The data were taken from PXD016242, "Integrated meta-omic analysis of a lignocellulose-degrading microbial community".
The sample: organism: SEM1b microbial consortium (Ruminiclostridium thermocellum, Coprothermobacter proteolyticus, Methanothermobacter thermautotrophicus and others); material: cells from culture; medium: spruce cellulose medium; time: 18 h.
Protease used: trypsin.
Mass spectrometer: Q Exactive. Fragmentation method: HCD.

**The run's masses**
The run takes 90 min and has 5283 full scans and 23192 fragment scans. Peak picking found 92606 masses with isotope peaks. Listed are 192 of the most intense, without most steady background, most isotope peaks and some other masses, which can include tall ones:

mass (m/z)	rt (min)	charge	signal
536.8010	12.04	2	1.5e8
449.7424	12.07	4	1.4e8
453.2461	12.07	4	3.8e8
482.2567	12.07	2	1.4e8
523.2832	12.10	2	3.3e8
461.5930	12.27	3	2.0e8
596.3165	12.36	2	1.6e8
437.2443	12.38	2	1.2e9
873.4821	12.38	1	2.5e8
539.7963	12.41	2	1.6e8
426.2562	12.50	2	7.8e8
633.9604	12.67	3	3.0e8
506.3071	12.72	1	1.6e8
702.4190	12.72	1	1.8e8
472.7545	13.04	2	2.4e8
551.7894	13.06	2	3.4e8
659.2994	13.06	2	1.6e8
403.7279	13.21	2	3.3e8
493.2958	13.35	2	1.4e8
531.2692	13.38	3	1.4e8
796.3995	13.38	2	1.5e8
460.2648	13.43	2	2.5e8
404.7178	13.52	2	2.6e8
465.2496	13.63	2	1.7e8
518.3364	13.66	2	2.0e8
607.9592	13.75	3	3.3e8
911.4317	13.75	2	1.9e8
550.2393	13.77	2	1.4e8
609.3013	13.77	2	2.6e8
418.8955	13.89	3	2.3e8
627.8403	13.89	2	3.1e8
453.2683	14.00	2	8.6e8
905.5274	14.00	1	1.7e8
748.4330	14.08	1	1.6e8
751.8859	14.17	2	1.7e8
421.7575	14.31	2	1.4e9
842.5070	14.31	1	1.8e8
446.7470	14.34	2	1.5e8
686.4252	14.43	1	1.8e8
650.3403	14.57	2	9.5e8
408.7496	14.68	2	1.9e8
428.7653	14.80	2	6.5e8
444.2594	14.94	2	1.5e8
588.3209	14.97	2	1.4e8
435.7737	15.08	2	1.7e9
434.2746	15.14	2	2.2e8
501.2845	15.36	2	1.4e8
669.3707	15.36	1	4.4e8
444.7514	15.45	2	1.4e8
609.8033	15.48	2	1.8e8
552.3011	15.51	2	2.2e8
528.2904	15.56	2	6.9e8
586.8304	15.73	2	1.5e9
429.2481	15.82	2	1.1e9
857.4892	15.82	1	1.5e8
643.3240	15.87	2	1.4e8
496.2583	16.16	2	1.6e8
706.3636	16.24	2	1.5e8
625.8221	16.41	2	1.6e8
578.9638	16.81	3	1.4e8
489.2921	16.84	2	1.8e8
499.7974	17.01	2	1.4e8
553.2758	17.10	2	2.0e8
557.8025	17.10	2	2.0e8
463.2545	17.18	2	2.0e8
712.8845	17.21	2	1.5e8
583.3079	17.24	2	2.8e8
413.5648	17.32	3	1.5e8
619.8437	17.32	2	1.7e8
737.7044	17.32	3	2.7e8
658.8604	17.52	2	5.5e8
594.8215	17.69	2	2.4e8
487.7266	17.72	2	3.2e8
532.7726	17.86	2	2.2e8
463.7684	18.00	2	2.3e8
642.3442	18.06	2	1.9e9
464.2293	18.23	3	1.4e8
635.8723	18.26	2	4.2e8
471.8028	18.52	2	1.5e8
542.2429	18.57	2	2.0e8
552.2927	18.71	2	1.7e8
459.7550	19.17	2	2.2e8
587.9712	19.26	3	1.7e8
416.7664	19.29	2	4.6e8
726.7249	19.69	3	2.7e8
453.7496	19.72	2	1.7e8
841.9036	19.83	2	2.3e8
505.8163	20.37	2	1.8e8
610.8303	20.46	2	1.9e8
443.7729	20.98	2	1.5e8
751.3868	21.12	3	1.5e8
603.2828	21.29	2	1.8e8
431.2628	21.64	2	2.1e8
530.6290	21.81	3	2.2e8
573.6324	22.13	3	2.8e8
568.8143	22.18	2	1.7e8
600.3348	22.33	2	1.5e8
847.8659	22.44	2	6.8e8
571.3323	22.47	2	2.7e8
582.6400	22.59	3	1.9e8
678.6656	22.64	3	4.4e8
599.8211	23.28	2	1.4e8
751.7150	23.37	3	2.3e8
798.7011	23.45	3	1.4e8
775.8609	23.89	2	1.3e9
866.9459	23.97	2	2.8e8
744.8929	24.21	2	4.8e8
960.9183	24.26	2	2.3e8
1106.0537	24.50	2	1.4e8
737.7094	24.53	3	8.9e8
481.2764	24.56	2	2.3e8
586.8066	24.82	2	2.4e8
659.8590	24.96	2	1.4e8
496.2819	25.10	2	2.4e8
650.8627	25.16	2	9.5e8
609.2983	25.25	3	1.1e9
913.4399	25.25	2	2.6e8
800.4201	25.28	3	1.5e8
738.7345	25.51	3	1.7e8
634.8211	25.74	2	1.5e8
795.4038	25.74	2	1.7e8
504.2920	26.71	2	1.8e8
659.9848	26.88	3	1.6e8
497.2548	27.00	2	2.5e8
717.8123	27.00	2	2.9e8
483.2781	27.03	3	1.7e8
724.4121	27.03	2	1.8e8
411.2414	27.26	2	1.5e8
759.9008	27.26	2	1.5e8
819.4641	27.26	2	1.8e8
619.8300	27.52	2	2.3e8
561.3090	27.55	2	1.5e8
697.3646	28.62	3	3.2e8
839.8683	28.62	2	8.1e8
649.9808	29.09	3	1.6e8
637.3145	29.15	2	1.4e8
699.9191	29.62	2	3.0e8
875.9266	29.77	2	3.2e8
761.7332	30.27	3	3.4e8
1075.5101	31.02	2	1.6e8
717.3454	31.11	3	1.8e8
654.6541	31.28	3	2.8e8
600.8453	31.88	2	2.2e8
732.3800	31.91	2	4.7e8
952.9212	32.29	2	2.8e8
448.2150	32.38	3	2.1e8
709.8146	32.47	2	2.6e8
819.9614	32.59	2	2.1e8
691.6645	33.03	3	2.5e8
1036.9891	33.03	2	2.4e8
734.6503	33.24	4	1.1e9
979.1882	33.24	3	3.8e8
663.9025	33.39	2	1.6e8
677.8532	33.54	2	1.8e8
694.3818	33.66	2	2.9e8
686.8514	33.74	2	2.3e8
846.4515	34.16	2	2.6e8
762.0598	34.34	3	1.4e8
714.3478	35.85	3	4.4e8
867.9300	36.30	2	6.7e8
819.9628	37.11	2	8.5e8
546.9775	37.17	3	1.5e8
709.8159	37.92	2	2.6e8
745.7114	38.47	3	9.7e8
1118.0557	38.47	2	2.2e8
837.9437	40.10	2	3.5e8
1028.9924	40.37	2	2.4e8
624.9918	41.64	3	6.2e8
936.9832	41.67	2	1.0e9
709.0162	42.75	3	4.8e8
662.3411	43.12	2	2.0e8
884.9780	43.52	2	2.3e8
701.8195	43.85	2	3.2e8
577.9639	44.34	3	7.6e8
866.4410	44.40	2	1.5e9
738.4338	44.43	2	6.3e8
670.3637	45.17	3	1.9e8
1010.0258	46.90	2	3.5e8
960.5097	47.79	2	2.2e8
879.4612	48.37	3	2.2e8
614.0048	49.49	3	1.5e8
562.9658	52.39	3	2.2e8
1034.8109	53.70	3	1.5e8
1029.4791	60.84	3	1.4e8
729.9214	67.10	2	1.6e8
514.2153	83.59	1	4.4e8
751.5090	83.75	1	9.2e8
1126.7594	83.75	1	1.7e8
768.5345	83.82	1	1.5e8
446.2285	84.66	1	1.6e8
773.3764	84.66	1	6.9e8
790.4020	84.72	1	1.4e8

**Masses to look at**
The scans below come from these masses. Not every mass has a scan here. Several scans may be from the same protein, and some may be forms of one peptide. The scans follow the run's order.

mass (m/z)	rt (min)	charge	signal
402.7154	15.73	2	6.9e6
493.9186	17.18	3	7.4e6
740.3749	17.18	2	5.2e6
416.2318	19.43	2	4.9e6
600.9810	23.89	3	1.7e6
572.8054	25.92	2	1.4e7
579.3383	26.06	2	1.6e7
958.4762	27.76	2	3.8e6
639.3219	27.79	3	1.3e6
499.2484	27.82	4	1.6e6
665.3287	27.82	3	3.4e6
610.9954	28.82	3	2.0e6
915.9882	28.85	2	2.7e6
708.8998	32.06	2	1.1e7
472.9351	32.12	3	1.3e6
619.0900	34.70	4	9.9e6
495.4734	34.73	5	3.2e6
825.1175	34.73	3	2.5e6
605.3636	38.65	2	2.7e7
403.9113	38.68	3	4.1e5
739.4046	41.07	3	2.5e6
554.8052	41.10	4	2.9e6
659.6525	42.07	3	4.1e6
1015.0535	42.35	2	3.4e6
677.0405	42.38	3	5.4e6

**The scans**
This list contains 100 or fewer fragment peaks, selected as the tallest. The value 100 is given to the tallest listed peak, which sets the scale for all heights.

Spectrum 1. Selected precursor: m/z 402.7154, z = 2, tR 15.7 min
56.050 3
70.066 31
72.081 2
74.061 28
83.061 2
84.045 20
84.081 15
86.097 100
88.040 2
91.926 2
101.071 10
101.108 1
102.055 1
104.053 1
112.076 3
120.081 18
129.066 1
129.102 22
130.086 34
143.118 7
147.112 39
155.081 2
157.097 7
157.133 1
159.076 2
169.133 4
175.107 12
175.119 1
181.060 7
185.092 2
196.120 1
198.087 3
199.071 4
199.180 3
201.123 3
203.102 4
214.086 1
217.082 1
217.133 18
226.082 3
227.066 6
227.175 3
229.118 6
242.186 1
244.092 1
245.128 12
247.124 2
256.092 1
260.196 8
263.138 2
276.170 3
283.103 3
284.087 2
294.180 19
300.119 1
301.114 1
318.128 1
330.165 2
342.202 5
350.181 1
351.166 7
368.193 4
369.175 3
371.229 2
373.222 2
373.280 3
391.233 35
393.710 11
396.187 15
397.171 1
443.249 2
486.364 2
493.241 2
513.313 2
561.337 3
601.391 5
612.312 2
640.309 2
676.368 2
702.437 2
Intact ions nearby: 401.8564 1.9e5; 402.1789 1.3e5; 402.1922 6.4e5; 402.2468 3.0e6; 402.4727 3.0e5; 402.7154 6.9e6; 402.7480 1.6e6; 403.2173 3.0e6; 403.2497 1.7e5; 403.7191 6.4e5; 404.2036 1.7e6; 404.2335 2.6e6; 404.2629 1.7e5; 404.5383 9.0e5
Potential peptides:
- QDGLPFK: 99%
From: Glycogen synthase (glgA, B5YA13, Coprothermobacter proteolyticus)
Fragment annotation: y1 (147.112) | y2 (294.180) | y3 (391.233) | y5 (561.337) | y6 (676.368) | b2 (244.092) | b3 (301.114) | y1-H2O (129.102) | y1-NH3 (130.086) | y2-H2O (276.170) | y3-H2O (373.222) | b2-H2O (226.082) | b2-NH3 (227.066) | b3-H2O (283.103) | b3-NH3 (284.087) | b4-H2O (396.187) | b4-NH3 (397.171) | b5-H2O (493.241) | b6-H2O (640.309) | a1 (101.071) | prec-H2O^2 (393.710) | int. PF-CO (217.133) | int. PF (245.128) | imm P (70.066) | imm Q-NH3 (84.045) | imm K-NH3 (84.081) | imm L/I (86.097) | imm D (88.040) | imm K (101.108) | imm F (120.081)

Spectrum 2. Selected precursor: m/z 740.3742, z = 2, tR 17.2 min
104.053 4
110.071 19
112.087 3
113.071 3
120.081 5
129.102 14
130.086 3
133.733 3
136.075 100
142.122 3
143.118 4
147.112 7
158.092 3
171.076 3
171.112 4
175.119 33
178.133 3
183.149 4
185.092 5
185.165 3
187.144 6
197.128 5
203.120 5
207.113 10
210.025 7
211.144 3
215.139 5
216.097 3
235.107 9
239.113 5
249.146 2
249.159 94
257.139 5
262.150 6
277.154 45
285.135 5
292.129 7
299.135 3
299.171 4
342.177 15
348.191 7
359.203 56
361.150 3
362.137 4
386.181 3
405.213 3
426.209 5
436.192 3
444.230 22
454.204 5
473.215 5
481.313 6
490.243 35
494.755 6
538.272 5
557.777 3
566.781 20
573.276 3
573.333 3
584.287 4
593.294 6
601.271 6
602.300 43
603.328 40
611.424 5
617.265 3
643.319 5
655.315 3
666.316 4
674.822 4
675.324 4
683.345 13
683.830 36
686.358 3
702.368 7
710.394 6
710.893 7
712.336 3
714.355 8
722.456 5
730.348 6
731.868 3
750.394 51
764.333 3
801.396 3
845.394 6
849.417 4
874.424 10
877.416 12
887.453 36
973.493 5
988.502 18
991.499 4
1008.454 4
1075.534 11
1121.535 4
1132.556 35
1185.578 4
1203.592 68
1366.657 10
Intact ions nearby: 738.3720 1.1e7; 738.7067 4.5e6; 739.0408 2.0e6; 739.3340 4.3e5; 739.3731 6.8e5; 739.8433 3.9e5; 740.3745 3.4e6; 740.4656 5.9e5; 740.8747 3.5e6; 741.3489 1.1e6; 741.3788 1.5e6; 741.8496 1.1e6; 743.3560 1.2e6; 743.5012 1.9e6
Potential peptides:
- IYAGSTHFLMPSR: 99%
From: Glycogen synthase (glgA, B5YA13, Coprothermobacter proteolyticus)
Fragment annotation: y1 (175.119) | y2 (262.150) | y3 (359.203) | y4 (490.243) | y5 (603.328) | y6 (750.394) | y7 (887.453) | y7^2 (444.230) | y8 (988.502) | y8^2 (494.755) | y9 (1075.534) | y9^2 (538.272) | y10 (1132.556) | y10^2 (566.781) | y11 (1203.592) | y11^2 (602.300) | y12 (1366.657) | y12^2 (683.830) | b2 (277.154) | b3 (348.191) | b4 (405.213) | b6 (593.294) | b7 (730.348) | b8 (877.416) | b10 (1121.535) | y1-NH3 (158.092) | y3-NH3 (342.177) | y4-NH3 (473.215) | y10-H2O^2 (557.777) | y11-H2O (1185.578) | y12-H2O^2 (674.822) | y12-NH3^2 (675.324) | b7-H2O (712.336) | a2 (249.159) | int. PS (185.092) | int. YA-CO (207.113) | int. AGS (216.097) | int. YA (235.107) | int. TH (239.113) | int. HF-CO (257.139) | int. HF (285.135) | int. YAG (292.129) | int. THF (386.181) | imm M (104.053) | imm H (110.071) | imm R-NH3 (112.087) | imm F (120.081) | imm Y (136.075)

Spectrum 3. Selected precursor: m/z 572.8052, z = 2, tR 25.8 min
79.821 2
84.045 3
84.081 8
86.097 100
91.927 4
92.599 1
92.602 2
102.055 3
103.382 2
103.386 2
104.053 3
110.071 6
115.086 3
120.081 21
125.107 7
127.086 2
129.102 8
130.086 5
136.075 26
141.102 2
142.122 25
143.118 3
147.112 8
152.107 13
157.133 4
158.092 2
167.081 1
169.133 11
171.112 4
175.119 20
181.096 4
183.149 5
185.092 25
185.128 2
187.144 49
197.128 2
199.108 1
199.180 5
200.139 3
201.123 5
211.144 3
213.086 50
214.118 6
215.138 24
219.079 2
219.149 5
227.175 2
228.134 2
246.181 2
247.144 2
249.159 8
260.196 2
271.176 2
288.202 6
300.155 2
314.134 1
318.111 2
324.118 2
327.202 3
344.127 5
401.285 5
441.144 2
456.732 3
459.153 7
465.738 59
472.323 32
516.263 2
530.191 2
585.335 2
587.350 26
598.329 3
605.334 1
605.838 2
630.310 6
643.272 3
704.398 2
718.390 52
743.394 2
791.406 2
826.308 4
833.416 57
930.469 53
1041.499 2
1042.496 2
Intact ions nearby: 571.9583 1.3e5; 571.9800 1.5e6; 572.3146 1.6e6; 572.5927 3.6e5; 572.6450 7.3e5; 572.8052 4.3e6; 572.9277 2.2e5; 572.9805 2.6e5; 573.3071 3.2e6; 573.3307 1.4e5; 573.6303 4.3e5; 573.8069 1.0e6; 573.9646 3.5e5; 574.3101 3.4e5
Potential peptides:
- LTPDMDALIR: 99%
From: Glycogen synthase (glgA, B5YA13, Coprothermobacter proteolyticus)
Fragment annotation: y1 (175.119) | y2 (288.202) | y3 (401.285) | y4 (472.323) | y5 (587.350) | y6 (718.390) | y7 (833.416) | y8 (930.469) | y8^2 (465.738) | y9^2 (516.263) | b2 (215.138) | y1-NH3 (158.092) | y2-NH3 (271.176) | y8-H2O^2 (456.732) | b2-H2O (197.128) | a2 (187.144) | int. AL-CO (157.133) | int. TP-CO (171.112) | int. TP-H2O (181.096) | int. PD-CO (185.092) | int. AL (185.128) | int. TP (199.108) | int. LI-CO (199.180) | int. PD (213.086) | int. LI (227.175) | int. DAL (300.155) | int. TPD (314.134) | int. MDA (318.111) | int. PDM (344.127) | int. PDMD (459.153) | int. PDMDA (530.191) | int. PDMDAL (643.272) | imm L/I (86.097) | imm M (104.053)

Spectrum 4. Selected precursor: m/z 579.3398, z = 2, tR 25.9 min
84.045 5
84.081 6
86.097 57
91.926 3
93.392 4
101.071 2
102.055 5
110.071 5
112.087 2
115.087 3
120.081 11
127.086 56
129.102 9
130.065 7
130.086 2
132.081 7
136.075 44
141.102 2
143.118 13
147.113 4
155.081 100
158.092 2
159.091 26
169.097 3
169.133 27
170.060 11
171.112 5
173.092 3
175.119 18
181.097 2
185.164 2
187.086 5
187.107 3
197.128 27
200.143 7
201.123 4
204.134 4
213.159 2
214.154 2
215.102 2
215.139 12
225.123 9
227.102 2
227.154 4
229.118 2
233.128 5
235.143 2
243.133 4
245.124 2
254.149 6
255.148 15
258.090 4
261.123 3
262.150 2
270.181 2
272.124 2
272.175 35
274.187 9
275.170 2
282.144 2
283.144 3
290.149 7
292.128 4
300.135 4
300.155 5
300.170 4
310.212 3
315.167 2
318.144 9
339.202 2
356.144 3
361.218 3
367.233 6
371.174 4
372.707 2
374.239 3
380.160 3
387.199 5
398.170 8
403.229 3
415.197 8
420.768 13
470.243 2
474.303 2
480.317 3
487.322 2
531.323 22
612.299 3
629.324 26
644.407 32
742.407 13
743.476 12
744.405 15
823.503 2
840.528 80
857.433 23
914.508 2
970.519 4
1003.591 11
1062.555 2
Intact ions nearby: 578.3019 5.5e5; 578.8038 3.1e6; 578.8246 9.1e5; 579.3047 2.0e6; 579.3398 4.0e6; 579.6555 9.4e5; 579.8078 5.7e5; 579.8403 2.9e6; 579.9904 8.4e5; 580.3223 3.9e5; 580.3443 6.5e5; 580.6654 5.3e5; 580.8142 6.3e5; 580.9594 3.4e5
Potential peptides:
- GPYPVIGLVSR: 99%
From: Glycogen synthase (glgA, B5YA13, Coprothermobacter proteolyticus)
Fragment annotation: y1 (175.119) | y2 (262.150) | y3 (361.218) | y4 (474.303) | y5 (531.323) | y6 (644.407) | y7 (743.476) | y8 (840.528) | y8^2 (420.768) | y9 (1003.591) | b2 (155.081) | b3 (318.144) | b4 (415.197) | y1-NH3 (158.092) | y2-NH3 (245.124) | y8-NH3 (823.503) | b3-H2O (300.135) | a2 (127.086) | a3 (290.149) | a4 (387.199) | int. IG-CO (143.118) | int. VS-H2O (169.097) | int. PV-CO (169.133) | int. IG (171.112) | int. VI-CO (185.164) | int. VS (187.107) | int. PV (197.128) | int. VI (213.159) | int. PY-CO (233.128) | int. PY (261.123) | int. VIG (270.181) | int. PVI (310.212) | int. PVIG (367.233) | int. PVIGL (480.317) | imm L/I (86.097) | imm R-NH3 (112.087) | imm Y (136.075)

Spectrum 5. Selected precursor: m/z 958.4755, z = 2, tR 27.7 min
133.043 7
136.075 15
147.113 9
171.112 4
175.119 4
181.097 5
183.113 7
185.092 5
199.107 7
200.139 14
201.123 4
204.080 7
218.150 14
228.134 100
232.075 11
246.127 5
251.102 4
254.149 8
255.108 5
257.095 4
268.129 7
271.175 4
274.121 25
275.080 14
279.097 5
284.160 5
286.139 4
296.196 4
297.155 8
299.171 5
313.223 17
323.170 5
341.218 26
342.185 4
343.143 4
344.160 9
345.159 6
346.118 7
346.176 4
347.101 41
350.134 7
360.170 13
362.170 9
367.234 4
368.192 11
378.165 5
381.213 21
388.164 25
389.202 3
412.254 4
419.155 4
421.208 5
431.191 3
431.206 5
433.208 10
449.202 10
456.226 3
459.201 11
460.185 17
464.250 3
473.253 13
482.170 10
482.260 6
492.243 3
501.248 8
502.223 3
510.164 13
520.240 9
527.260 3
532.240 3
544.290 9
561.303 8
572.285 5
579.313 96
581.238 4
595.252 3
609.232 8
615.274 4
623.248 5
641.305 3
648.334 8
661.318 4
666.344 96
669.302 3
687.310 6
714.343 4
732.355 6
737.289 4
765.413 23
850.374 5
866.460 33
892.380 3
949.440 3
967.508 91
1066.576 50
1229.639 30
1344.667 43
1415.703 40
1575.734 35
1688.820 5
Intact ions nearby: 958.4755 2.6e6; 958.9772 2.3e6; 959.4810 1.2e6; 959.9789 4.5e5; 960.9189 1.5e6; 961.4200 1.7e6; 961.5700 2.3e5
Potential peptides:
- GGILC[+57.0215]ADYVTTVSPTYAK: 99%
From: Glycogen synthase (glgA, B5YA13, Coprothermobacter proteolyticus)
Fragment annotation: y1 (147.113) | y2 (218.150) | y3 (381.213) | y4 (482.260) | y5 (579.313) | y6 (666.344) | y7 (765.413) | y8 (866.460) | y9 (967.508) | y10 (1066.576) | y11 (1229.639) | y12 (1344.667) | y13 (1415.703) | y14 (1575.734) | y15 (1688.820) | b3 (228.134) | b4 (341.218) | b5 (501.248) | b6 (572.285) | b7 (687.310) | b8 (850.374) | b9 (949.440) | y2-NH3 (201.123) | y4-H2O (464.250) | y5-H2O (561.303) | y6-H2O (648.334) | b7-H2O (669.302) | a3 (200.139) | a4 (313.223) | a5 (473.253) | a6 (544.290) | int. GI (171.112) | int. PT-H2O (181.097) | int. SP (185.092) | int. PT (199.107) | int. C[+57.0215]A-CO (204.080) | int. C[+57.0215]A (232.075) | int. LC[+57.0215]-CO (246.127) | int. DY-CO (251.102) | int. SPT-H2O (268.129) | int. LC[+57.0215] (274.121) | int. DY (279.097) | int. VSP (284.160) | int. SPT (286.139) | int. PTY-H2O (344.160) | int. LC[+57.0215]A (345.159) | int. C[+57.0215]AD (347.101) | int. ADY (350.134) | int. PTY (362.170) | int. DYV (378.165) | int. TTVS (389.202) | int. PTYA (433.208) | int. ADYV (449.202) | int. LC[+57.0215]AD (460.185) | int. C[+57.0215]ADY (510.164) | imm C(cam) (133.043) | imm Y (136.075)

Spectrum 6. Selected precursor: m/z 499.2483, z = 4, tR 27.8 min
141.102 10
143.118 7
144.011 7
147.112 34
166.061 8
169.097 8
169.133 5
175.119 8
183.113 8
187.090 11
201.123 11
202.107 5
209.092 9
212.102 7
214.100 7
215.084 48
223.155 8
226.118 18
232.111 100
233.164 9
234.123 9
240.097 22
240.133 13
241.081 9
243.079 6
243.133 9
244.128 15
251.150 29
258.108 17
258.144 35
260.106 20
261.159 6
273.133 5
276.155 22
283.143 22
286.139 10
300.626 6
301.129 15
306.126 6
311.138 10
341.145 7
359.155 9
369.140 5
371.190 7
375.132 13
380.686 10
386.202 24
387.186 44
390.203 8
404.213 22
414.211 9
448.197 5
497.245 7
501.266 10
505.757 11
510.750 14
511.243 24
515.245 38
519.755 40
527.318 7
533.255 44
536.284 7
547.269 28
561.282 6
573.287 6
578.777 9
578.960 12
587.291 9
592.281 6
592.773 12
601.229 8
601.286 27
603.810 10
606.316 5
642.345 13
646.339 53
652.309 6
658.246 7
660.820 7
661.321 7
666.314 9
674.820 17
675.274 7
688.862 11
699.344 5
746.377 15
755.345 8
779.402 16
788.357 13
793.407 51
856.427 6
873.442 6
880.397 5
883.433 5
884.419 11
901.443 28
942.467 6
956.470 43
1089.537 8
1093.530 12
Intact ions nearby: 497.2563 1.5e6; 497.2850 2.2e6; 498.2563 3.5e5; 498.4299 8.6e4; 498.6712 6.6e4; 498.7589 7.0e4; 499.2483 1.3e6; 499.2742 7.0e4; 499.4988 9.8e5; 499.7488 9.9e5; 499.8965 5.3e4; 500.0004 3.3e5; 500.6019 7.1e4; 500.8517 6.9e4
Potential peptides:
- C[+57.0215]VDKDGILHYFLEQEK: 99%
From: Glycogen synthase (glgA, B5YA13, Coprothermobacter proteolyticus)
Fragment annotation: y1 (147.112) | y2 (276.155) | y3 (404.213) | y4 (533.255) | y5 (646.339) | y6 (793.407) | y7 (956.470) | y8 (1093.530) | y8^2 (547.269) | y9^2 (603.810) | y11^2 (688.862) | y12^2 (746.377) | y14^3 (578.960) | b2 (260.106) | b3 (375.132) | b6 (675.274) | b7 (788.357) | b8 (901.443) | b9^2 (519.755) | b10^2 (601.286) | b11^2 (674.820) | y2-H2O (258.144) | y3-H2O (386.202) | y3-NH3 (387.186) | y4-H2O (515.245) | b5-NH3 (601.229) | b5-H2O^2 (300.626) | b6-NH3 (658.246) | b8-H2O (883.433) | b8-NH3 (884.419) | b9-H2O^2 (510.750) | b9-NH3^2 (511.243) | b10-H2O^2 (592.281) | b10-NH3^2 (592.773) | a2 (232.111) | a8 (873.442) | int. LH-CO (223.155) | int. FL-CO (233.164) | int. EQ-H2O (240.097) | int. LE (243.133) | int. DK (244.128) | int. LH (251.150) | int. EQ (258.108) | int. FL (261.159) | int. HY-CO (273.133) | int. YF-CO (283.143) | int. DGI (286.139) | int. HY (301.129) | int. YF (311.138) | int. DKD (359.155) | int. LEQ (371.190) | int. FLE (390.203) | int. LHY (414.211) | int. HYF (448.197) | int. LHYF (561.282)

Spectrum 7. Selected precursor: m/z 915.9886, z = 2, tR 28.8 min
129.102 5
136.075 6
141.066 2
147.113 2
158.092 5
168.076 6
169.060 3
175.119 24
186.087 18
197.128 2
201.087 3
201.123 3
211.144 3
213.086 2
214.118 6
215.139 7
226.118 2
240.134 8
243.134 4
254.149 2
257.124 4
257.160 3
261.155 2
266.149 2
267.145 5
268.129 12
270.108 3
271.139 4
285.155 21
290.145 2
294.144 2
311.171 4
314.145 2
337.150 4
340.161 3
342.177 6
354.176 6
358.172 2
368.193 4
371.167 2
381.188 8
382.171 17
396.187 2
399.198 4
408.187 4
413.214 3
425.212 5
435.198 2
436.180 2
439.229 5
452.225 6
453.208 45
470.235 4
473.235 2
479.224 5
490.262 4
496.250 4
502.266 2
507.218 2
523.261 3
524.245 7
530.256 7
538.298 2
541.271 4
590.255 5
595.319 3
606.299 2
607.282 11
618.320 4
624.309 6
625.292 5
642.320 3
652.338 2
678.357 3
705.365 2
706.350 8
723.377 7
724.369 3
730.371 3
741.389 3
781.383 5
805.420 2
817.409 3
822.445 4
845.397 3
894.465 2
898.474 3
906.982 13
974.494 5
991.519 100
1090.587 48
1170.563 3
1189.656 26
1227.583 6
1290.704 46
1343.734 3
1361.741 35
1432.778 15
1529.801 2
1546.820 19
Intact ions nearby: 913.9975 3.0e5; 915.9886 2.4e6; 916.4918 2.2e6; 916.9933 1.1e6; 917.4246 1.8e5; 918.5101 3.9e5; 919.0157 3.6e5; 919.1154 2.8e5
Potential peptides:
- QGVNAATVVPLYQSIDR: 99%
From: Glycogen synthase (glgA, B5YA13, Coprothermobacter proteolyticus)
Fragment annotation: y1 (175.119) | y2 (290.145) | y4 (490.262) | y5 (618.320) | y6 (781.383) | y7 (894.465) | y8 (991.519) | y9 (1090.587) | y10 (1189.656) | y11 (1290.704) | y12 (1361.741) | y13 (1432.778) | y14 (1546.820) | b2 (186.087) | b3 (285.155) | b4 (399.198) | b5 (470.235) | b6 (541.271) | b7 (642.320) | b8 (741.389) | y4-NH3 (473.235) | y8-NH3 (974.494) | y12-H2O (1343.734) | y14-NH3 (1529.801) | b2-H2O (168.076) | b2-NH3 (169.060) | b3-H2O (267.145) | b3-NH3 (268.129) | b4-H2O (381.188) | b4-NH3 (382.171) | b5-H2O (452.225) | b5-NH3 (453.208) | b6-H2O (523.261) | b6-NH3 (524.245) | b7-H2O (624.309) | b7-NH3 (625.292) | b8-H2O (723.377) | b9-H2O (822.445) | a2 (158.092) | a3 (257.160) | prec-H2O^2 (906.982) | int. VP (197.128) | int. TV (201.123) | int. PL (211.144) | int. VN (214.118) | int. NAA (257.124) | int. GVN (271.139) | int. GVNA (342.177) | int. NAAT (358.172) | int. PLYQ (502.266) | imm Y (136.075)

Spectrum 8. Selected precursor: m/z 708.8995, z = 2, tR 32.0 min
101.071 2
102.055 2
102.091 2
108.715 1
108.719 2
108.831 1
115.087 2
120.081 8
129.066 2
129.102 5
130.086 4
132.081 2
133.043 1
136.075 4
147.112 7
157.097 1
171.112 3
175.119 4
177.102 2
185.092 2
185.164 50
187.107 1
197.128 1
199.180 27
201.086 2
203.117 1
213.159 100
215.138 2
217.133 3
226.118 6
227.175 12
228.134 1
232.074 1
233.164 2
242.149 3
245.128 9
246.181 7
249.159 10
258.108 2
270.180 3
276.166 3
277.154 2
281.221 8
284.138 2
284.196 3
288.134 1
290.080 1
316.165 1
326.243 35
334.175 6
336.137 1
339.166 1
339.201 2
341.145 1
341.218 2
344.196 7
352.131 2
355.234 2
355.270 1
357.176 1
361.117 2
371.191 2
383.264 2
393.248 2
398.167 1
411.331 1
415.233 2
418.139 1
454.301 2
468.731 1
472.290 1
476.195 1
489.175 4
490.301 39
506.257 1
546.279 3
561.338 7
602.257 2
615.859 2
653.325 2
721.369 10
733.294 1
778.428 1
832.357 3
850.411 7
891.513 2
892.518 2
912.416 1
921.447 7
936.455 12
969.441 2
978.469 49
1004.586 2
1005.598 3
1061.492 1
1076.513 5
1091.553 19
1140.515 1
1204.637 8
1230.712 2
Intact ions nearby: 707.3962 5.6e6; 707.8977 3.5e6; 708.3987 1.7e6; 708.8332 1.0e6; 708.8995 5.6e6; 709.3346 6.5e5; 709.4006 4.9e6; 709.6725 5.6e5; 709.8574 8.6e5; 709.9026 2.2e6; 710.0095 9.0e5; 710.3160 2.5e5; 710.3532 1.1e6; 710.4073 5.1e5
Potential peptides:
- VLLIGAEC[+57.0215]APFVK: 99%
From: Glycogen synthase (glgA, B5YA13, Coprothermobacter proteolyticus)
Fragment annotation: y1 (147.112) | y2 (246.181) | y3 (393.248) | y4 (490.301) | y5 (561.338) | y6 (721.369) | y7 (850.411) | y8 (921.447) | y9 (978.469) | y10 (1091.553) | y10^2 (546.279) | y11 (1204.637) | b2 (213.159) | b3 (326.243) | y1-H2O (129.102) | y1-NH3 (130.086) | y4-H2O (472.290) | a2 (185.164) | int. GA-CO (101.071) | int. GA (129.066) | int. IG (171.112) | int. LL-CO (199.180) | int. AE (201.086) | int. PF-CO (217.133) | int. LL (227.175) | int. C[+57.0215]A (232.074) | int. IGA (242.149) | int. PF (245.128) | int. GAE (258.108) | int. LIG (284.196) | int. EC[+57.0215] (290.080) | int. APF (316.165) | int. PFV (344.196) | int. LIGA (355.234) | int. AEC[+57.0215] (361.117) | int. IGAE (371.191) | int. APFV (415.233) | int. GAEC[+57.0215] (418.139) | int. C[+57.0215]APF (476.195) | imm E (102.055) | imm F (120.081) | imm C(cam) (133.043)
Likely also present: MFGM[+15.9949]PWFTETR [z=2] - y1 (175.119) | y2 (276.166) | b3 (336.137) | y4 (506.257) | y5 (653.325) | y7 (936.455) | y9 (1140.515)

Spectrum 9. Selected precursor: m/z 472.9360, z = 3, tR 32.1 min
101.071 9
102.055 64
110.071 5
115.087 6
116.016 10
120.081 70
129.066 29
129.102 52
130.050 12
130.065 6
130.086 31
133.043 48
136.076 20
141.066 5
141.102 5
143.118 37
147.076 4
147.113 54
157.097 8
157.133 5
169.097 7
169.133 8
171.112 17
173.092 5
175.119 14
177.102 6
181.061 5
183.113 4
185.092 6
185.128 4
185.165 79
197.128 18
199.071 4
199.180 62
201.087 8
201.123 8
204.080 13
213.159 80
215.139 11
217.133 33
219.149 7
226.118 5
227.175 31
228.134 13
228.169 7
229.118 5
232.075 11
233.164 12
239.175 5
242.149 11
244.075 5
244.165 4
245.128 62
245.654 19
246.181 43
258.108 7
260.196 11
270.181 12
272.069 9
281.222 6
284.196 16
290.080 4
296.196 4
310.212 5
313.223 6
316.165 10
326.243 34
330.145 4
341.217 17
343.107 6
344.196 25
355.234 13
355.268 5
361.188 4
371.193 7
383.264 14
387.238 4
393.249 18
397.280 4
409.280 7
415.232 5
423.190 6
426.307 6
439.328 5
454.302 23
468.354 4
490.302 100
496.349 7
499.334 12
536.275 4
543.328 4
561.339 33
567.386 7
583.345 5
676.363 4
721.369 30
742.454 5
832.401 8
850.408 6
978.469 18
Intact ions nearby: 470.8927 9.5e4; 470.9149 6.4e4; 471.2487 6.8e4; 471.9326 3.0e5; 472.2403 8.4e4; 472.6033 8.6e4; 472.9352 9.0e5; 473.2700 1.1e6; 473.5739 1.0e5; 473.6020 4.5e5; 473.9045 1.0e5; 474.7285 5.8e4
The same neutral mass as scan 8, at another charge and at about the same time. The peaks in common include that scan's y1, y2, y3, y4, y5, y6, y7 and y9.
Potential peptides:
- VLLIGAEC[+57.0215]APFVK: 99%
From: Glycogen synthase (glgA, B5YA13, Coprothermobacter proteolyticus)
Fragment annotation: y1 (147.113) | y2 (246.181) | y3 (393.249) | y3^2 (197.128) | y4 (490.302) | y4^2 (245.654) | y5 (561.339) | y6 (721.369) | y6^2 (361.188) | y7 (850.408) | y9 (978.469) | b2 (213.159) | b3 (326.243) | b4 (439.328) | b5 (496.349) | b6 (567.386) | y1-H2O (129.102) | y1-NH3 (130.086) | y2-H2O (228.169) | y7-H2O (832.401) | a2 (185.165) | a5 (468.354) | int. GA-CO (101.071) | int. GA (129.066) | int. AP-CO (141.102) | int. AP (169.097) | int. AE-CO (173.092) | int. LL-CO (199.180) | int. AE (201.087) | int. C[+57.0215]A-CO (204.080) | int. PF-CO (217.133) | int. LL (227.175) | int. C[+57.0215]A (232.075) | int. IGA (242.149) | int. PF (245.128) | int. GAE (258.108) | int. EC[+57.0215]-H2O (272.069) | int. LIG (284.196) | int. EC[+57.0215] (290.080) | int. APF (316.165) | int. PFV (344.196) | int. LIGA (355.234) | int. IGAE (371.193) | int. LLIG (397.280) | int. APFV (415.232) | imm E (102.055) | imm F (120.081) | imm C(cam) (133.043)
Likely also present: GIGLM[+15.9949]LAIDFVKDPVKR [z=4] - b2 (171.112) | y1 (175.119) | b3 (228.134) | b4 (341.217) | y4 (499.334) | y6 (742.454)

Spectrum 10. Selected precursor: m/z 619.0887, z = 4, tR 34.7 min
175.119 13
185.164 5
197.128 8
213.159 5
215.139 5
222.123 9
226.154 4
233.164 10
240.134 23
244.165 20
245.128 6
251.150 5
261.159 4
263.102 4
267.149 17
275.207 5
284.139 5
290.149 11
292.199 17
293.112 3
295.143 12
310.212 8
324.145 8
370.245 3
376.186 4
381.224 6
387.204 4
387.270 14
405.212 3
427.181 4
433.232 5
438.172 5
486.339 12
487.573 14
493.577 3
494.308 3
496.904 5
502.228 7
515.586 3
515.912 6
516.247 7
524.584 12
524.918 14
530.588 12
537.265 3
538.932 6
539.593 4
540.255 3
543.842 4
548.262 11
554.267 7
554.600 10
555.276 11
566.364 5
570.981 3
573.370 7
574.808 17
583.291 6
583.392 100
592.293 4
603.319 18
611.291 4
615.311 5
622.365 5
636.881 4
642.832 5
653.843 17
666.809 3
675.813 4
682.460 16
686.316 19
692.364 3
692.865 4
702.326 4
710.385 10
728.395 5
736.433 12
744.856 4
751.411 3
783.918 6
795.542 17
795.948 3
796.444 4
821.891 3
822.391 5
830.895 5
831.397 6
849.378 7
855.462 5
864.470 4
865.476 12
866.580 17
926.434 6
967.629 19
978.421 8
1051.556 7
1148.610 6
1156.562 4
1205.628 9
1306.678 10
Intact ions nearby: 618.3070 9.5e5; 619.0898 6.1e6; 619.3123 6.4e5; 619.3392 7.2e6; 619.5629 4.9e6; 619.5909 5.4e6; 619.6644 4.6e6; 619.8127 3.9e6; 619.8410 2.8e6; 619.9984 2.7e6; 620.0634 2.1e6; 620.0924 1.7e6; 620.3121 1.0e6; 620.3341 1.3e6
Potential peptides:
- EKFDILHANDWHTALVPVLVR: 99%
From: Glycogen synthase (glgA, B5YA13, Coprothermobacter proteolyticus)
Fragment annotation: y1 (175.119) | y3 (387.270) | y4 (486.339) | y5 (583.392) | y5^2 (292.199) | y6 (682.460) | y7 (795.542) | y8 (866.580) | y9 (967.629) | y15^2 (864.470) | b3 (405.212) | b10^2 (592.293) | y3-NH3 (370.245) | y5-NH3 (566.364) | y10-H2O^2 (543.842) | y11-H2O^2 (636.881) | y13-H2O^2 (751.411) | y15-H2O^2 (855.462) | b2-H2O (240.134) | b3-H2O (387.204) | b4-H2O (502.228) | b5-H2O (615.311) | b6-H2O (728.395) | b7-H2O^2 (433.232) | b12-H2O^2 (744.856) | b14-H2O^2 (830.895) | int. LVP (310.212) | int. FDI (376.186) | int. HAND (438.172) | b14-H2O^2 iso1 (831.397)

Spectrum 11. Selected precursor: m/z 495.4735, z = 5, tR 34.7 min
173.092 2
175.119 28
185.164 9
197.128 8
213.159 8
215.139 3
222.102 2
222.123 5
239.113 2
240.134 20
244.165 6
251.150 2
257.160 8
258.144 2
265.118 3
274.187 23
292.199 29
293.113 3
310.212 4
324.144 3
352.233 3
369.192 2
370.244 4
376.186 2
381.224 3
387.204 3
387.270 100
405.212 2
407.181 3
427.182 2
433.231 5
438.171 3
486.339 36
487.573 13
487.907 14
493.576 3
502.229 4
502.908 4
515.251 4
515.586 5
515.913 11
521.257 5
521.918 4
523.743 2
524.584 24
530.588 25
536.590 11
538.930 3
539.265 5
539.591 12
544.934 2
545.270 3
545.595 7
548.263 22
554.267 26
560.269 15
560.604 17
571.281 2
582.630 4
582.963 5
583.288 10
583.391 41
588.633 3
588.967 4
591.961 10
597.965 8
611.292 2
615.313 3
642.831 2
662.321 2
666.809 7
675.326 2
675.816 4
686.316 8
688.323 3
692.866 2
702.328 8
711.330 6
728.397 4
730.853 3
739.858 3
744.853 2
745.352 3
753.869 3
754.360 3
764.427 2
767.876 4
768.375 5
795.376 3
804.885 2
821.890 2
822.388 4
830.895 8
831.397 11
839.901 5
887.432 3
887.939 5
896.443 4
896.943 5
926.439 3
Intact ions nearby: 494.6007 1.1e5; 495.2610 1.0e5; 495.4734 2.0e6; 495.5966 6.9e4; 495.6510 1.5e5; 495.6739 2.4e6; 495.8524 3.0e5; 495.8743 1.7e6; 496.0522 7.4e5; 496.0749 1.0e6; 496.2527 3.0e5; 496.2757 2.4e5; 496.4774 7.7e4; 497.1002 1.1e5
The same neutral mass as scan 10, in a different charge state and at about the same time. Recurring here: that scan's b3, y1, y3, y4, y5 and y5^2.
Potential peptides:
- EKFDILHANDWHTALVPVLVR: 99%
From: Glycogen synthase (glgA, B5YA13, Coprothermobacter proteolyticus)
Fragment annotation: y1 (175.119) | y2 (274.187) | y3 (387.270) | y4 (486.339) | y5 (583.391) | y5^2 (292.199) | b2 (258.144) | b3 (405.212) | b12^3 (502.908) | b13^3 (536.590) | b14^2 (839.901) | b14^3 (560.269) | b15^2 (896.443) | b15^3 (597.965) | y2-NH3 (257.160) | y3-NH3 (370.244) | b2-H2O (240.134) | b3-H2O (387.204) | b4-H2O (502.229) | b5-H2O (615.313) | b6-H2O (728.397) | b7-H2O^2 (433.231) | b10-H2O^2 (583.288) | b12-H2O^2 (744.853) | b12-NH3^2 (745.352) | b13-H2O^2 (795.376) | b14-H2O^2 (830.895) | b15-H2O^2 (887.432) | int. TA (173.092) | int. LV-CO (185.164) | int. VP (197.128) | int. LV (213.159) | int. HT (239.113) | int. LH (251.150) | int. LVP (310.212) | int. WH (324.144) | int. FDI (376.186) | int. HAND (438.171) | b14^3 iso1 (560.604) | b14-H2O^2 iso1 (831.397) | b15-H2O^2 iso1 (887.939) | b15^2 iso1 (896.943)

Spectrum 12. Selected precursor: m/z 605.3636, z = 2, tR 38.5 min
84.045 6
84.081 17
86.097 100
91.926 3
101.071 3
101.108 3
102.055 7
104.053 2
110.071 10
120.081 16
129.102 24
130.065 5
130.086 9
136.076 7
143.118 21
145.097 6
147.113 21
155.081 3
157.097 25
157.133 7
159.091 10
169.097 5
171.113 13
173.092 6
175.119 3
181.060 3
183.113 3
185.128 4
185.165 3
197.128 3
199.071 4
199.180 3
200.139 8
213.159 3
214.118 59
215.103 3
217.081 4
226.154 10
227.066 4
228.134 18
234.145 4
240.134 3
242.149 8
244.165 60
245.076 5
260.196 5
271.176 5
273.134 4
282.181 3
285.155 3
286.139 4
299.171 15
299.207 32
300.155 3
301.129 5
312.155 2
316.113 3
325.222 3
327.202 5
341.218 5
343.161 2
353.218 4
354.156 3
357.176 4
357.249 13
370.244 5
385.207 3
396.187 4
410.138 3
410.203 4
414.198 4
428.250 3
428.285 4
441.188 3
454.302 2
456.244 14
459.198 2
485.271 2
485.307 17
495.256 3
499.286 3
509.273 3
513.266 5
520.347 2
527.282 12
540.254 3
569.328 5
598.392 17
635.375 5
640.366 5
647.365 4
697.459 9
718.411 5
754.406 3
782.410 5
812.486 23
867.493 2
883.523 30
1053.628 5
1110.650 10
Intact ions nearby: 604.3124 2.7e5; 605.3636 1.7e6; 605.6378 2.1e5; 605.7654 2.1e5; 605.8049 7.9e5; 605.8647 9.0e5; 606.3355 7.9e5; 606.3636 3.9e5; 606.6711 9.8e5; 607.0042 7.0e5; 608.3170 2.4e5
Potential peptides:
- VGGLADVLGALPK: 99%
From: Glycogen synthase (glgA, B5YA13, Coprothermobacter proteolyticus)
Fragment annotation: y1 (147.113) | y2 (244.165) | y3 (357.249) | y4 (428.285) | y5 (485.307) | y6 (598.392) | y7 (697.459) | y8 (812.486) | y9 (883.523) | y11 (1053.628) | y12 (1110.650) | b2 (157.097) | b3 (214.118) | b4 (327.202) | b6 (513.266) | y1-NH3 (130.086) | y2-H2O (226.154) | b6-H2O (495.256) | a2 (129.102) | a4 (299.207) | a6 (485.271) | int. GL-CO (143.118) | int. LA-CO (157.133) | int. GL (171.113) | int. LA (185.128) | int. VL-CO (185.165) | int. VL (213.159) | int. DV (215.103) | int. GGL (228.134) | int. GLA (242.149) | int. ALP (282.181) | int. ADV (286.139) | int. GGLA (299.171) | int. LAD (300.155) | int. VLGA (341.218) | int. GLAD (357.176) | int. DVLG (385.207) | imm K-NH3 (84.081) | imm L/I (86.097) | imm K (101.108)

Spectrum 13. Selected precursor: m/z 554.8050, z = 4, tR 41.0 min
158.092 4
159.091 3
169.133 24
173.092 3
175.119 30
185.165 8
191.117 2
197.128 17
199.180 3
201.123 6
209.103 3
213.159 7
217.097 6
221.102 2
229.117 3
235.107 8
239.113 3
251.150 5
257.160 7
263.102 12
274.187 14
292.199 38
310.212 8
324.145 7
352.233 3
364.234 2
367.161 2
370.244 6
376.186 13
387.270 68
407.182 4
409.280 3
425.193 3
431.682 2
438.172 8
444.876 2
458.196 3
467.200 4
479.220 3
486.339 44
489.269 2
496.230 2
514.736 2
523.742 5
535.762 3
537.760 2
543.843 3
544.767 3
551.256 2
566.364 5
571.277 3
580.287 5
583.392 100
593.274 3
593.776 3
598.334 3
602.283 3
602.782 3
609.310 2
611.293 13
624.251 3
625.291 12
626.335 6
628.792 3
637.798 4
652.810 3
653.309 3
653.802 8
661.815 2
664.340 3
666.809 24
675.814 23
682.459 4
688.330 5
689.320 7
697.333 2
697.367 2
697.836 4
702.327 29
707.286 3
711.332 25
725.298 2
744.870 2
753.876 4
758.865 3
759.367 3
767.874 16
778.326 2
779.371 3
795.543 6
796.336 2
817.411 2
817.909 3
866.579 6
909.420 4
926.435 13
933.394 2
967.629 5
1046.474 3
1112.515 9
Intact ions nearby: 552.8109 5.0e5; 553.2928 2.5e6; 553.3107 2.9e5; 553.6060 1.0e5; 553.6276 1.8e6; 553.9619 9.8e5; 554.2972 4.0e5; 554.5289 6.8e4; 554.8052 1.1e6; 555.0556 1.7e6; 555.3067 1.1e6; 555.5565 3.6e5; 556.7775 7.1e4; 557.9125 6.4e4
Relative to scan 10, the neutral mass is about 257.13 Da lighter. Recurring here: that scan's y3, y4, y5, y5^2, y6, y7, y8 and y9.
Potential peptides:
- FDILHANDWHTALVPVLVR: 99%
From: Glycogen synthase (glgA, B5YA13, Coprothermobacter proteolyticus)
Fragment annotation: y1 (175.119) | y2 (274.187) | y3 (387.270) | y4 (486.339) | y5 (583.392) | y5^2 (292.199) | y6 (682.459) | y7 (795.543) | y8 (866.579) | y9 (967.629) | b2 (263.102) | b3 (376.186) | b4 (489.269) | b6 (697.367) | b8 (926.435) | b9 (1112.515) | b10^2 (625.291) | b11^2 (675.814) | b12^2 (711.332) | b13^2 (767.874) | b14^2 (817.411) | y1-NH3 (158.092) | y2-NH3 (257.160) | y3-NH3 (370.244) | y5-NH3 (566.364) | y10-H2O^2 (543.843) | b11-H2O^2 (666.809) | b12-H2O^2 (702.327) | b13-H2O^2 (758.865) | b13-NH3^2 (759.367) | a2 (235.107) | int. VP-CO (169.133) | int. TA (173.092) | int. LV-CO (185.165) | int. VP (197.128) | int. DI-CO (201.123) | int. HA (209.103) | int. LV (213.159) | int. HT-H2O (221.102) | int. DI (229.117) | int. HT (239.113) | int. LH (251.150) | int. LVP (310.212) | int. WH (324.145) | int. ILH (364.234) | int. WHT-H2O (407.182) | int. LVPV (409.280) | int. WHT (425.193) | int. HAND (438.172) | int. WHTA (496.230) | imm W (159.091) | b14^2 iso1 (817.909)

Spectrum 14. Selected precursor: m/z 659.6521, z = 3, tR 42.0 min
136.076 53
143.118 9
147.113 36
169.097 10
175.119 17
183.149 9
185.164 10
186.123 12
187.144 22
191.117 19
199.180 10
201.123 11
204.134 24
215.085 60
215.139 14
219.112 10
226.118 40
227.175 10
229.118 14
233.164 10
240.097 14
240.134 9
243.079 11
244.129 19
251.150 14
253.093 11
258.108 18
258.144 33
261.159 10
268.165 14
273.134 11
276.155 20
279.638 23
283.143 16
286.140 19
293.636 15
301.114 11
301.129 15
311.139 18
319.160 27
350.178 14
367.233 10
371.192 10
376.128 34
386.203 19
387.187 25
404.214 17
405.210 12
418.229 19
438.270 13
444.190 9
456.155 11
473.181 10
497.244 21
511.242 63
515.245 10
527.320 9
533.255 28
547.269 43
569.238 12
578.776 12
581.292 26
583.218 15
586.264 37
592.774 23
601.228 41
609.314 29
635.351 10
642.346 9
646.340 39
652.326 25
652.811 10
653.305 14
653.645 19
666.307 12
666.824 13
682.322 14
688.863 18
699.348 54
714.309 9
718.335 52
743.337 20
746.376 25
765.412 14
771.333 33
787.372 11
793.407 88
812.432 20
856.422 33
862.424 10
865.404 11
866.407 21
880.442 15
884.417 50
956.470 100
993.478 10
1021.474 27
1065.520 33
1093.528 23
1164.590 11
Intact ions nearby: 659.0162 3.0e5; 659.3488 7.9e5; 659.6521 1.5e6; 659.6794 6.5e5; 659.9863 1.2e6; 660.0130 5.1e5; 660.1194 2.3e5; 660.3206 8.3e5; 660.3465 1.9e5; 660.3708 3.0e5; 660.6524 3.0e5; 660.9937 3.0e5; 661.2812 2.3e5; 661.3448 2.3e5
Relative to scan 6, the neutral mass is about 17.03 Da lighter. The peaks in common include that scan's y4, y5, y6, y7, y8, y8^2, y11^2 and y12^2. Shifted by that mass, divided by the ion's charge: scan 6's b2 to 243.079, b7 to 771.333, b8 to 884.417, b9^2 to 511.242, b10^2 to 592.774.
Potential peptides:
- C[+39.9949]VDKDGILHYFLEQEK: 70%
- none of these: 30%
From: Glycogen synthase (glgA, B5YA13, Coprothermobacter proteolyticus), if the peptide is right
Fragment annotation: y1 (147.113) | y2 (276.155) | y3 (404.214) | y4 (533.255) | y5 (646.340) | y6 (793.407) | y7 (956.470) | y8 (1093.528) | y8^2 (547.269) | y11^2 (688.863) | y12^2 (746.376) | b2 (243.079) | b5 (601.228) | b5^2 (301.114) | b7 (771.333) | b8 (884.417) | b9 (1021.474) | b9^2 (511.242) | b10^2 (592.774) | b11^2 (666.307) | b13^2 (787.372) | y2-H2O (258.144) | y3-H2O (386.203) | y3-NH3 (387.187) | y4-H2O (515.245) | b5-H2O (583.218) | b8-H2O (866.407) | a2 (215.085) | a7 (743.337) | a8 (856.422) | a9 (993.478) | prec-H2O^3 (653.645) | int. IL-CO (199.180) | int. IL (227.175) | int. FL-CO (233.164) | int. EQ-H2O (240.097) | int. DK (244.129) | int. LH (251.150) | int. EQ (258.108) | int. FL (261.159) | int. HY-CO (273.134) | int. YF-CO (283.143) | int. DGI (286.140) | int. HY (301.129) | int. YF (311.139) | int. LEQ (371.192) | imm Y (136.076)

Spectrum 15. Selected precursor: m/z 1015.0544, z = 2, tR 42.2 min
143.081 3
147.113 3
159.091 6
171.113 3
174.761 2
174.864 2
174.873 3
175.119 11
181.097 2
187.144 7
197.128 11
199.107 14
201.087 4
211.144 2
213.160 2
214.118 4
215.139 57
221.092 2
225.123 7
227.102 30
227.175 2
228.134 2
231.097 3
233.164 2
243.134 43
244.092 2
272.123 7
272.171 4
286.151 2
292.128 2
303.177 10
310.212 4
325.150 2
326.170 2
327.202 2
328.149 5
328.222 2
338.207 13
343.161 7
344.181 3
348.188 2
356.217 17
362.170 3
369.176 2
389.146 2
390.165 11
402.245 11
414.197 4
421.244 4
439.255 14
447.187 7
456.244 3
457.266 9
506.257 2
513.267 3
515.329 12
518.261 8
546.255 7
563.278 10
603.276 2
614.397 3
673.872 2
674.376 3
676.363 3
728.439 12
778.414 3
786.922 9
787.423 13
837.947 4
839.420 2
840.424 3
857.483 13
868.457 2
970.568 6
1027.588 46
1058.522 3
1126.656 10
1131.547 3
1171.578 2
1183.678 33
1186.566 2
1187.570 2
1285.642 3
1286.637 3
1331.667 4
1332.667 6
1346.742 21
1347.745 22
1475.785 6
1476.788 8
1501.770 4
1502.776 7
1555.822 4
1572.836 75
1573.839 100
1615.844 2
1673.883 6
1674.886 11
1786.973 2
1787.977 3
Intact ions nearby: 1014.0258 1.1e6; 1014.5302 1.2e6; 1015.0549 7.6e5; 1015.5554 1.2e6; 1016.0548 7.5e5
Potential peptides:
- EILTPEYGVGLENVLVQR: 99%
From: Glycogen synthase (glgA, B5YA13, Coprothermobacter proteolyticus)
Fragment annotation: y1 (175.119) | y2 (303.177) | y3 (402.245) | y4 (515.329) | y5 (614.397) | y6 (728.439) | y7 (857.483) | y8 (970.568) | y9 (1027.588) | y10 (1126.656) | y11 (1183.678) | y12 (1346.742) | y12^2 (673.872) | y13 (1475.785) | y14 (1572.836) | y14^2 (786.922) | y15 (1673.883) | y16 (1786.973) | b2 (243.134) | b3 (356.217) | b4 (457.266) | y2-NH3 (286.151) | y14-NH3 (1555.822) | y14-NH3^2 (778.414) | b2-H2O (225.123) | b3-H2O (338.207) | b4-H2O (439.255) | a2 (215.139) | a3 (328.222) | int. GL (171.113) | int. TP-H2O (181.097) | int. TP (199.107) | int. VL (213.160) | int. NV (214.118) | int. YG (221.092) | int. PE (227.102) | int. IL (227.175) | int. VQ (228.134) | int. EN (244.092) | int. ENV-H2O (325.150) | int. NVL (327.202) | int. TPE (328.149) | int. ENV (343.161) | int. PEY (390.165) | int. GLEN (414.197) | int. PEYG (447.187) | int. LENV (456.244) | int. PEYGV (546.255) | int. PEYGVG (603.276) | y12^2 iso1 (674.376) | y14^2 iso1 (787.423) | y12 iso1 (1347.745) | y13 iso1 (1476.788) | y14 iso1 (1573.839) | y15 iso1 (1674.886) | y16 iso1 (1787.977)

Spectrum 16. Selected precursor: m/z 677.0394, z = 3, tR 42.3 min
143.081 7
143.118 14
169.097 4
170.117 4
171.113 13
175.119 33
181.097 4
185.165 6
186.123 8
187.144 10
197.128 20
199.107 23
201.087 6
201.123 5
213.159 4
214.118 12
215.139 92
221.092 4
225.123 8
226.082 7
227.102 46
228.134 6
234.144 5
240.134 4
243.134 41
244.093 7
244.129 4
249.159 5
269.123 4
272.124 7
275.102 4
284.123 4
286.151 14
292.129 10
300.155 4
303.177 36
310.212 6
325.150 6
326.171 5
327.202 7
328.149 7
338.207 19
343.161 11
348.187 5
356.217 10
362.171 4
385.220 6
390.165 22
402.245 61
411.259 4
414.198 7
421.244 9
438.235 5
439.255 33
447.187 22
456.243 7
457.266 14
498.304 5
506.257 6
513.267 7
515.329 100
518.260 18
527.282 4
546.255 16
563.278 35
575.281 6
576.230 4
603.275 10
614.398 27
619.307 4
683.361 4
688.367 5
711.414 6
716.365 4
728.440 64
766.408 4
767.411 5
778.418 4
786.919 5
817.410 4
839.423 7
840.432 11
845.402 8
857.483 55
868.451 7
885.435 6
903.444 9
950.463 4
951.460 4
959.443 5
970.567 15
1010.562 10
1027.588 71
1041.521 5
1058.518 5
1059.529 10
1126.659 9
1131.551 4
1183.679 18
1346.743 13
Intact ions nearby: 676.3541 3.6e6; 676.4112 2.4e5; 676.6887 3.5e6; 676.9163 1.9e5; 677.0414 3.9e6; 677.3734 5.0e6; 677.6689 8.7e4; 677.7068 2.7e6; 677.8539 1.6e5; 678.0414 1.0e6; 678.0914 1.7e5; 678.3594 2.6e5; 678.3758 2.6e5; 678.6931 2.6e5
Same neutral mass as scan 15, at another charge and at about the same time. Shared peaks include scan 15's y6, y7, y8, y9, y10, y11, y12 and y14^2.
Potential peptides:
- EILTPEYGVGLENVLVQR: 99%
From: Glycogen synthase (glgA, B5YA13, Coprothermobacter proteolyticus)
Fragment annotation: y1 (175.119) | y2 (303.177) | y3 (402.245) | y4 (515.329) | y5 (614.398) | y6 (728.440) | y7 (857.483) | y8 (970.567) | y9 (1027.588) | y10 (1126.659) | y11 (1183.679) | y12 (1346.743) | y14^2 (786.919) | b2 (243.134) | b3 (356.217) | b4 (457.266) | b6 (683.361) | b8 (903.444) | b10 (1059.529) | y2-NH3 (286.151) | y3-NH3 (385.220) | y4-NH3 (498.304) | y6-NH3 (711.414) | y9-NH3 (1010.562) | b2-H2O (225.123) | b3-H2O (338.207) | b4-H2O (439.255) | b8-H2O (885.435) | b10-H2O (1041.521) | a2 (215.139) | int. GL-CO (143.118) | int. GL (171.113) | int. TP-H2O (181.097) | int. VL-CO (185.165) | int. NV-CO (186.123) | int. TP (199.107) | int. VL (213.159) | int. NV (214.118) | int. YG (221.092) | int. EN-H2O (226.082) | int. PE (227.102) | int. VQ (228.134) | int. EN (244.093) | int. GLE (300.155) | int. ENV-H2O (325.150) | int. NVL (327.202) | int. TPE (328.149) | int. ENV (343.161) | int. PEY (390.165) | int. GLEN (414.198) | int. PEYG (447.187) | int. LENV (456.243) | int. PEYGV (546.255) | int. PEYGVG (603.275)

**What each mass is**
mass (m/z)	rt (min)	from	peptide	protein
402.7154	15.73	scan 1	QDGLPFK	glgA
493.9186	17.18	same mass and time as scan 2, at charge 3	IYAGSTHFLMPSR	glgA
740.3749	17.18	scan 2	IYAGSTHFLMPSR	glgA
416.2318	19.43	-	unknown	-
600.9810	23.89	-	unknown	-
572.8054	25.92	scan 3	LTPDMDALIR	glgA
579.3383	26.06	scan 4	GPYPVIGLVSR	glgA
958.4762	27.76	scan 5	GGILC[+57.0215]ADYVTTVSPTYAK	glgA
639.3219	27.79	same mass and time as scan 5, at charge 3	GGILC[+57.0215]ADYVTTVSPTYAK	glgA
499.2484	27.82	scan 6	C[+57.0215]VDKDGILHYFLEQEK	glgA
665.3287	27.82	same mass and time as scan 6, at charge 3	C[+57.0215]VDKDGILHYFLEQEK	glgA
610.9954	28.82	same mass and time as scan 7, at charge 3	QGVNAATVVPLYQSIDR	glgA
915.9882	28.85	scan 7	QGVNAATVVPLYQSIDR	glgA
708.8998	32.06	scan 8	VLLIGAEC[+57.0215]APFVK	glgA
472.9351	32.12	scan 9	VLLIGAEC[+57.0215]APFVK	glgA
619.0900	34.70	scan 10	EKFDILHANDWHTALVPVLVR	glgA
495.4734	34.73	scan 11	EKFDILHANDWHTALVPVLVR	glgA
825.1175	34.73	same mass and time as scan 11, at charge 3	EKFDILHANDWHTALVPVLVR	glgA
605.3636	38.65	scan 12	VGGLADVLGALPK	glgA
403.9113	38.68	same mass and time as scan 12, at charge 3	VGGLADVLGALPK	glgA
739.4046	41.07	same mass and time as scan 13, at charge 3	FDILHANDWHTALVPVLVR	glgA
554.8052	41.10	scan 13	FDILHANDWHTALVPVLVR	glgA
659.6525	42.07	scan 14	C[+39.9949]VDKDGILHYFLEQEK (uncertain)	glgA, if the peptide is right
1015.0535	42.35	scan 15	EILTPEYGVGLENVLVQR	glgA
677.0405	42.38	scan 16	EILTPEYGVGLENVLVQR	glgA

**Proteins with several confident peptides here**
- Scans 1, 2, 3, 4, 5, 6, 7, 8, 9, 10, 11, 12, 13, 15 and 16: 12 peptides of Glycogen synthase (glgA, B5YA13, Coprothermobacter proteolyticus). These scans cover residues 6-31, 36-52, 79-94, 125-152, 176-185, 196-231, 282-292 and 355-367 of its 467 residues. Scan 14 may belong here too.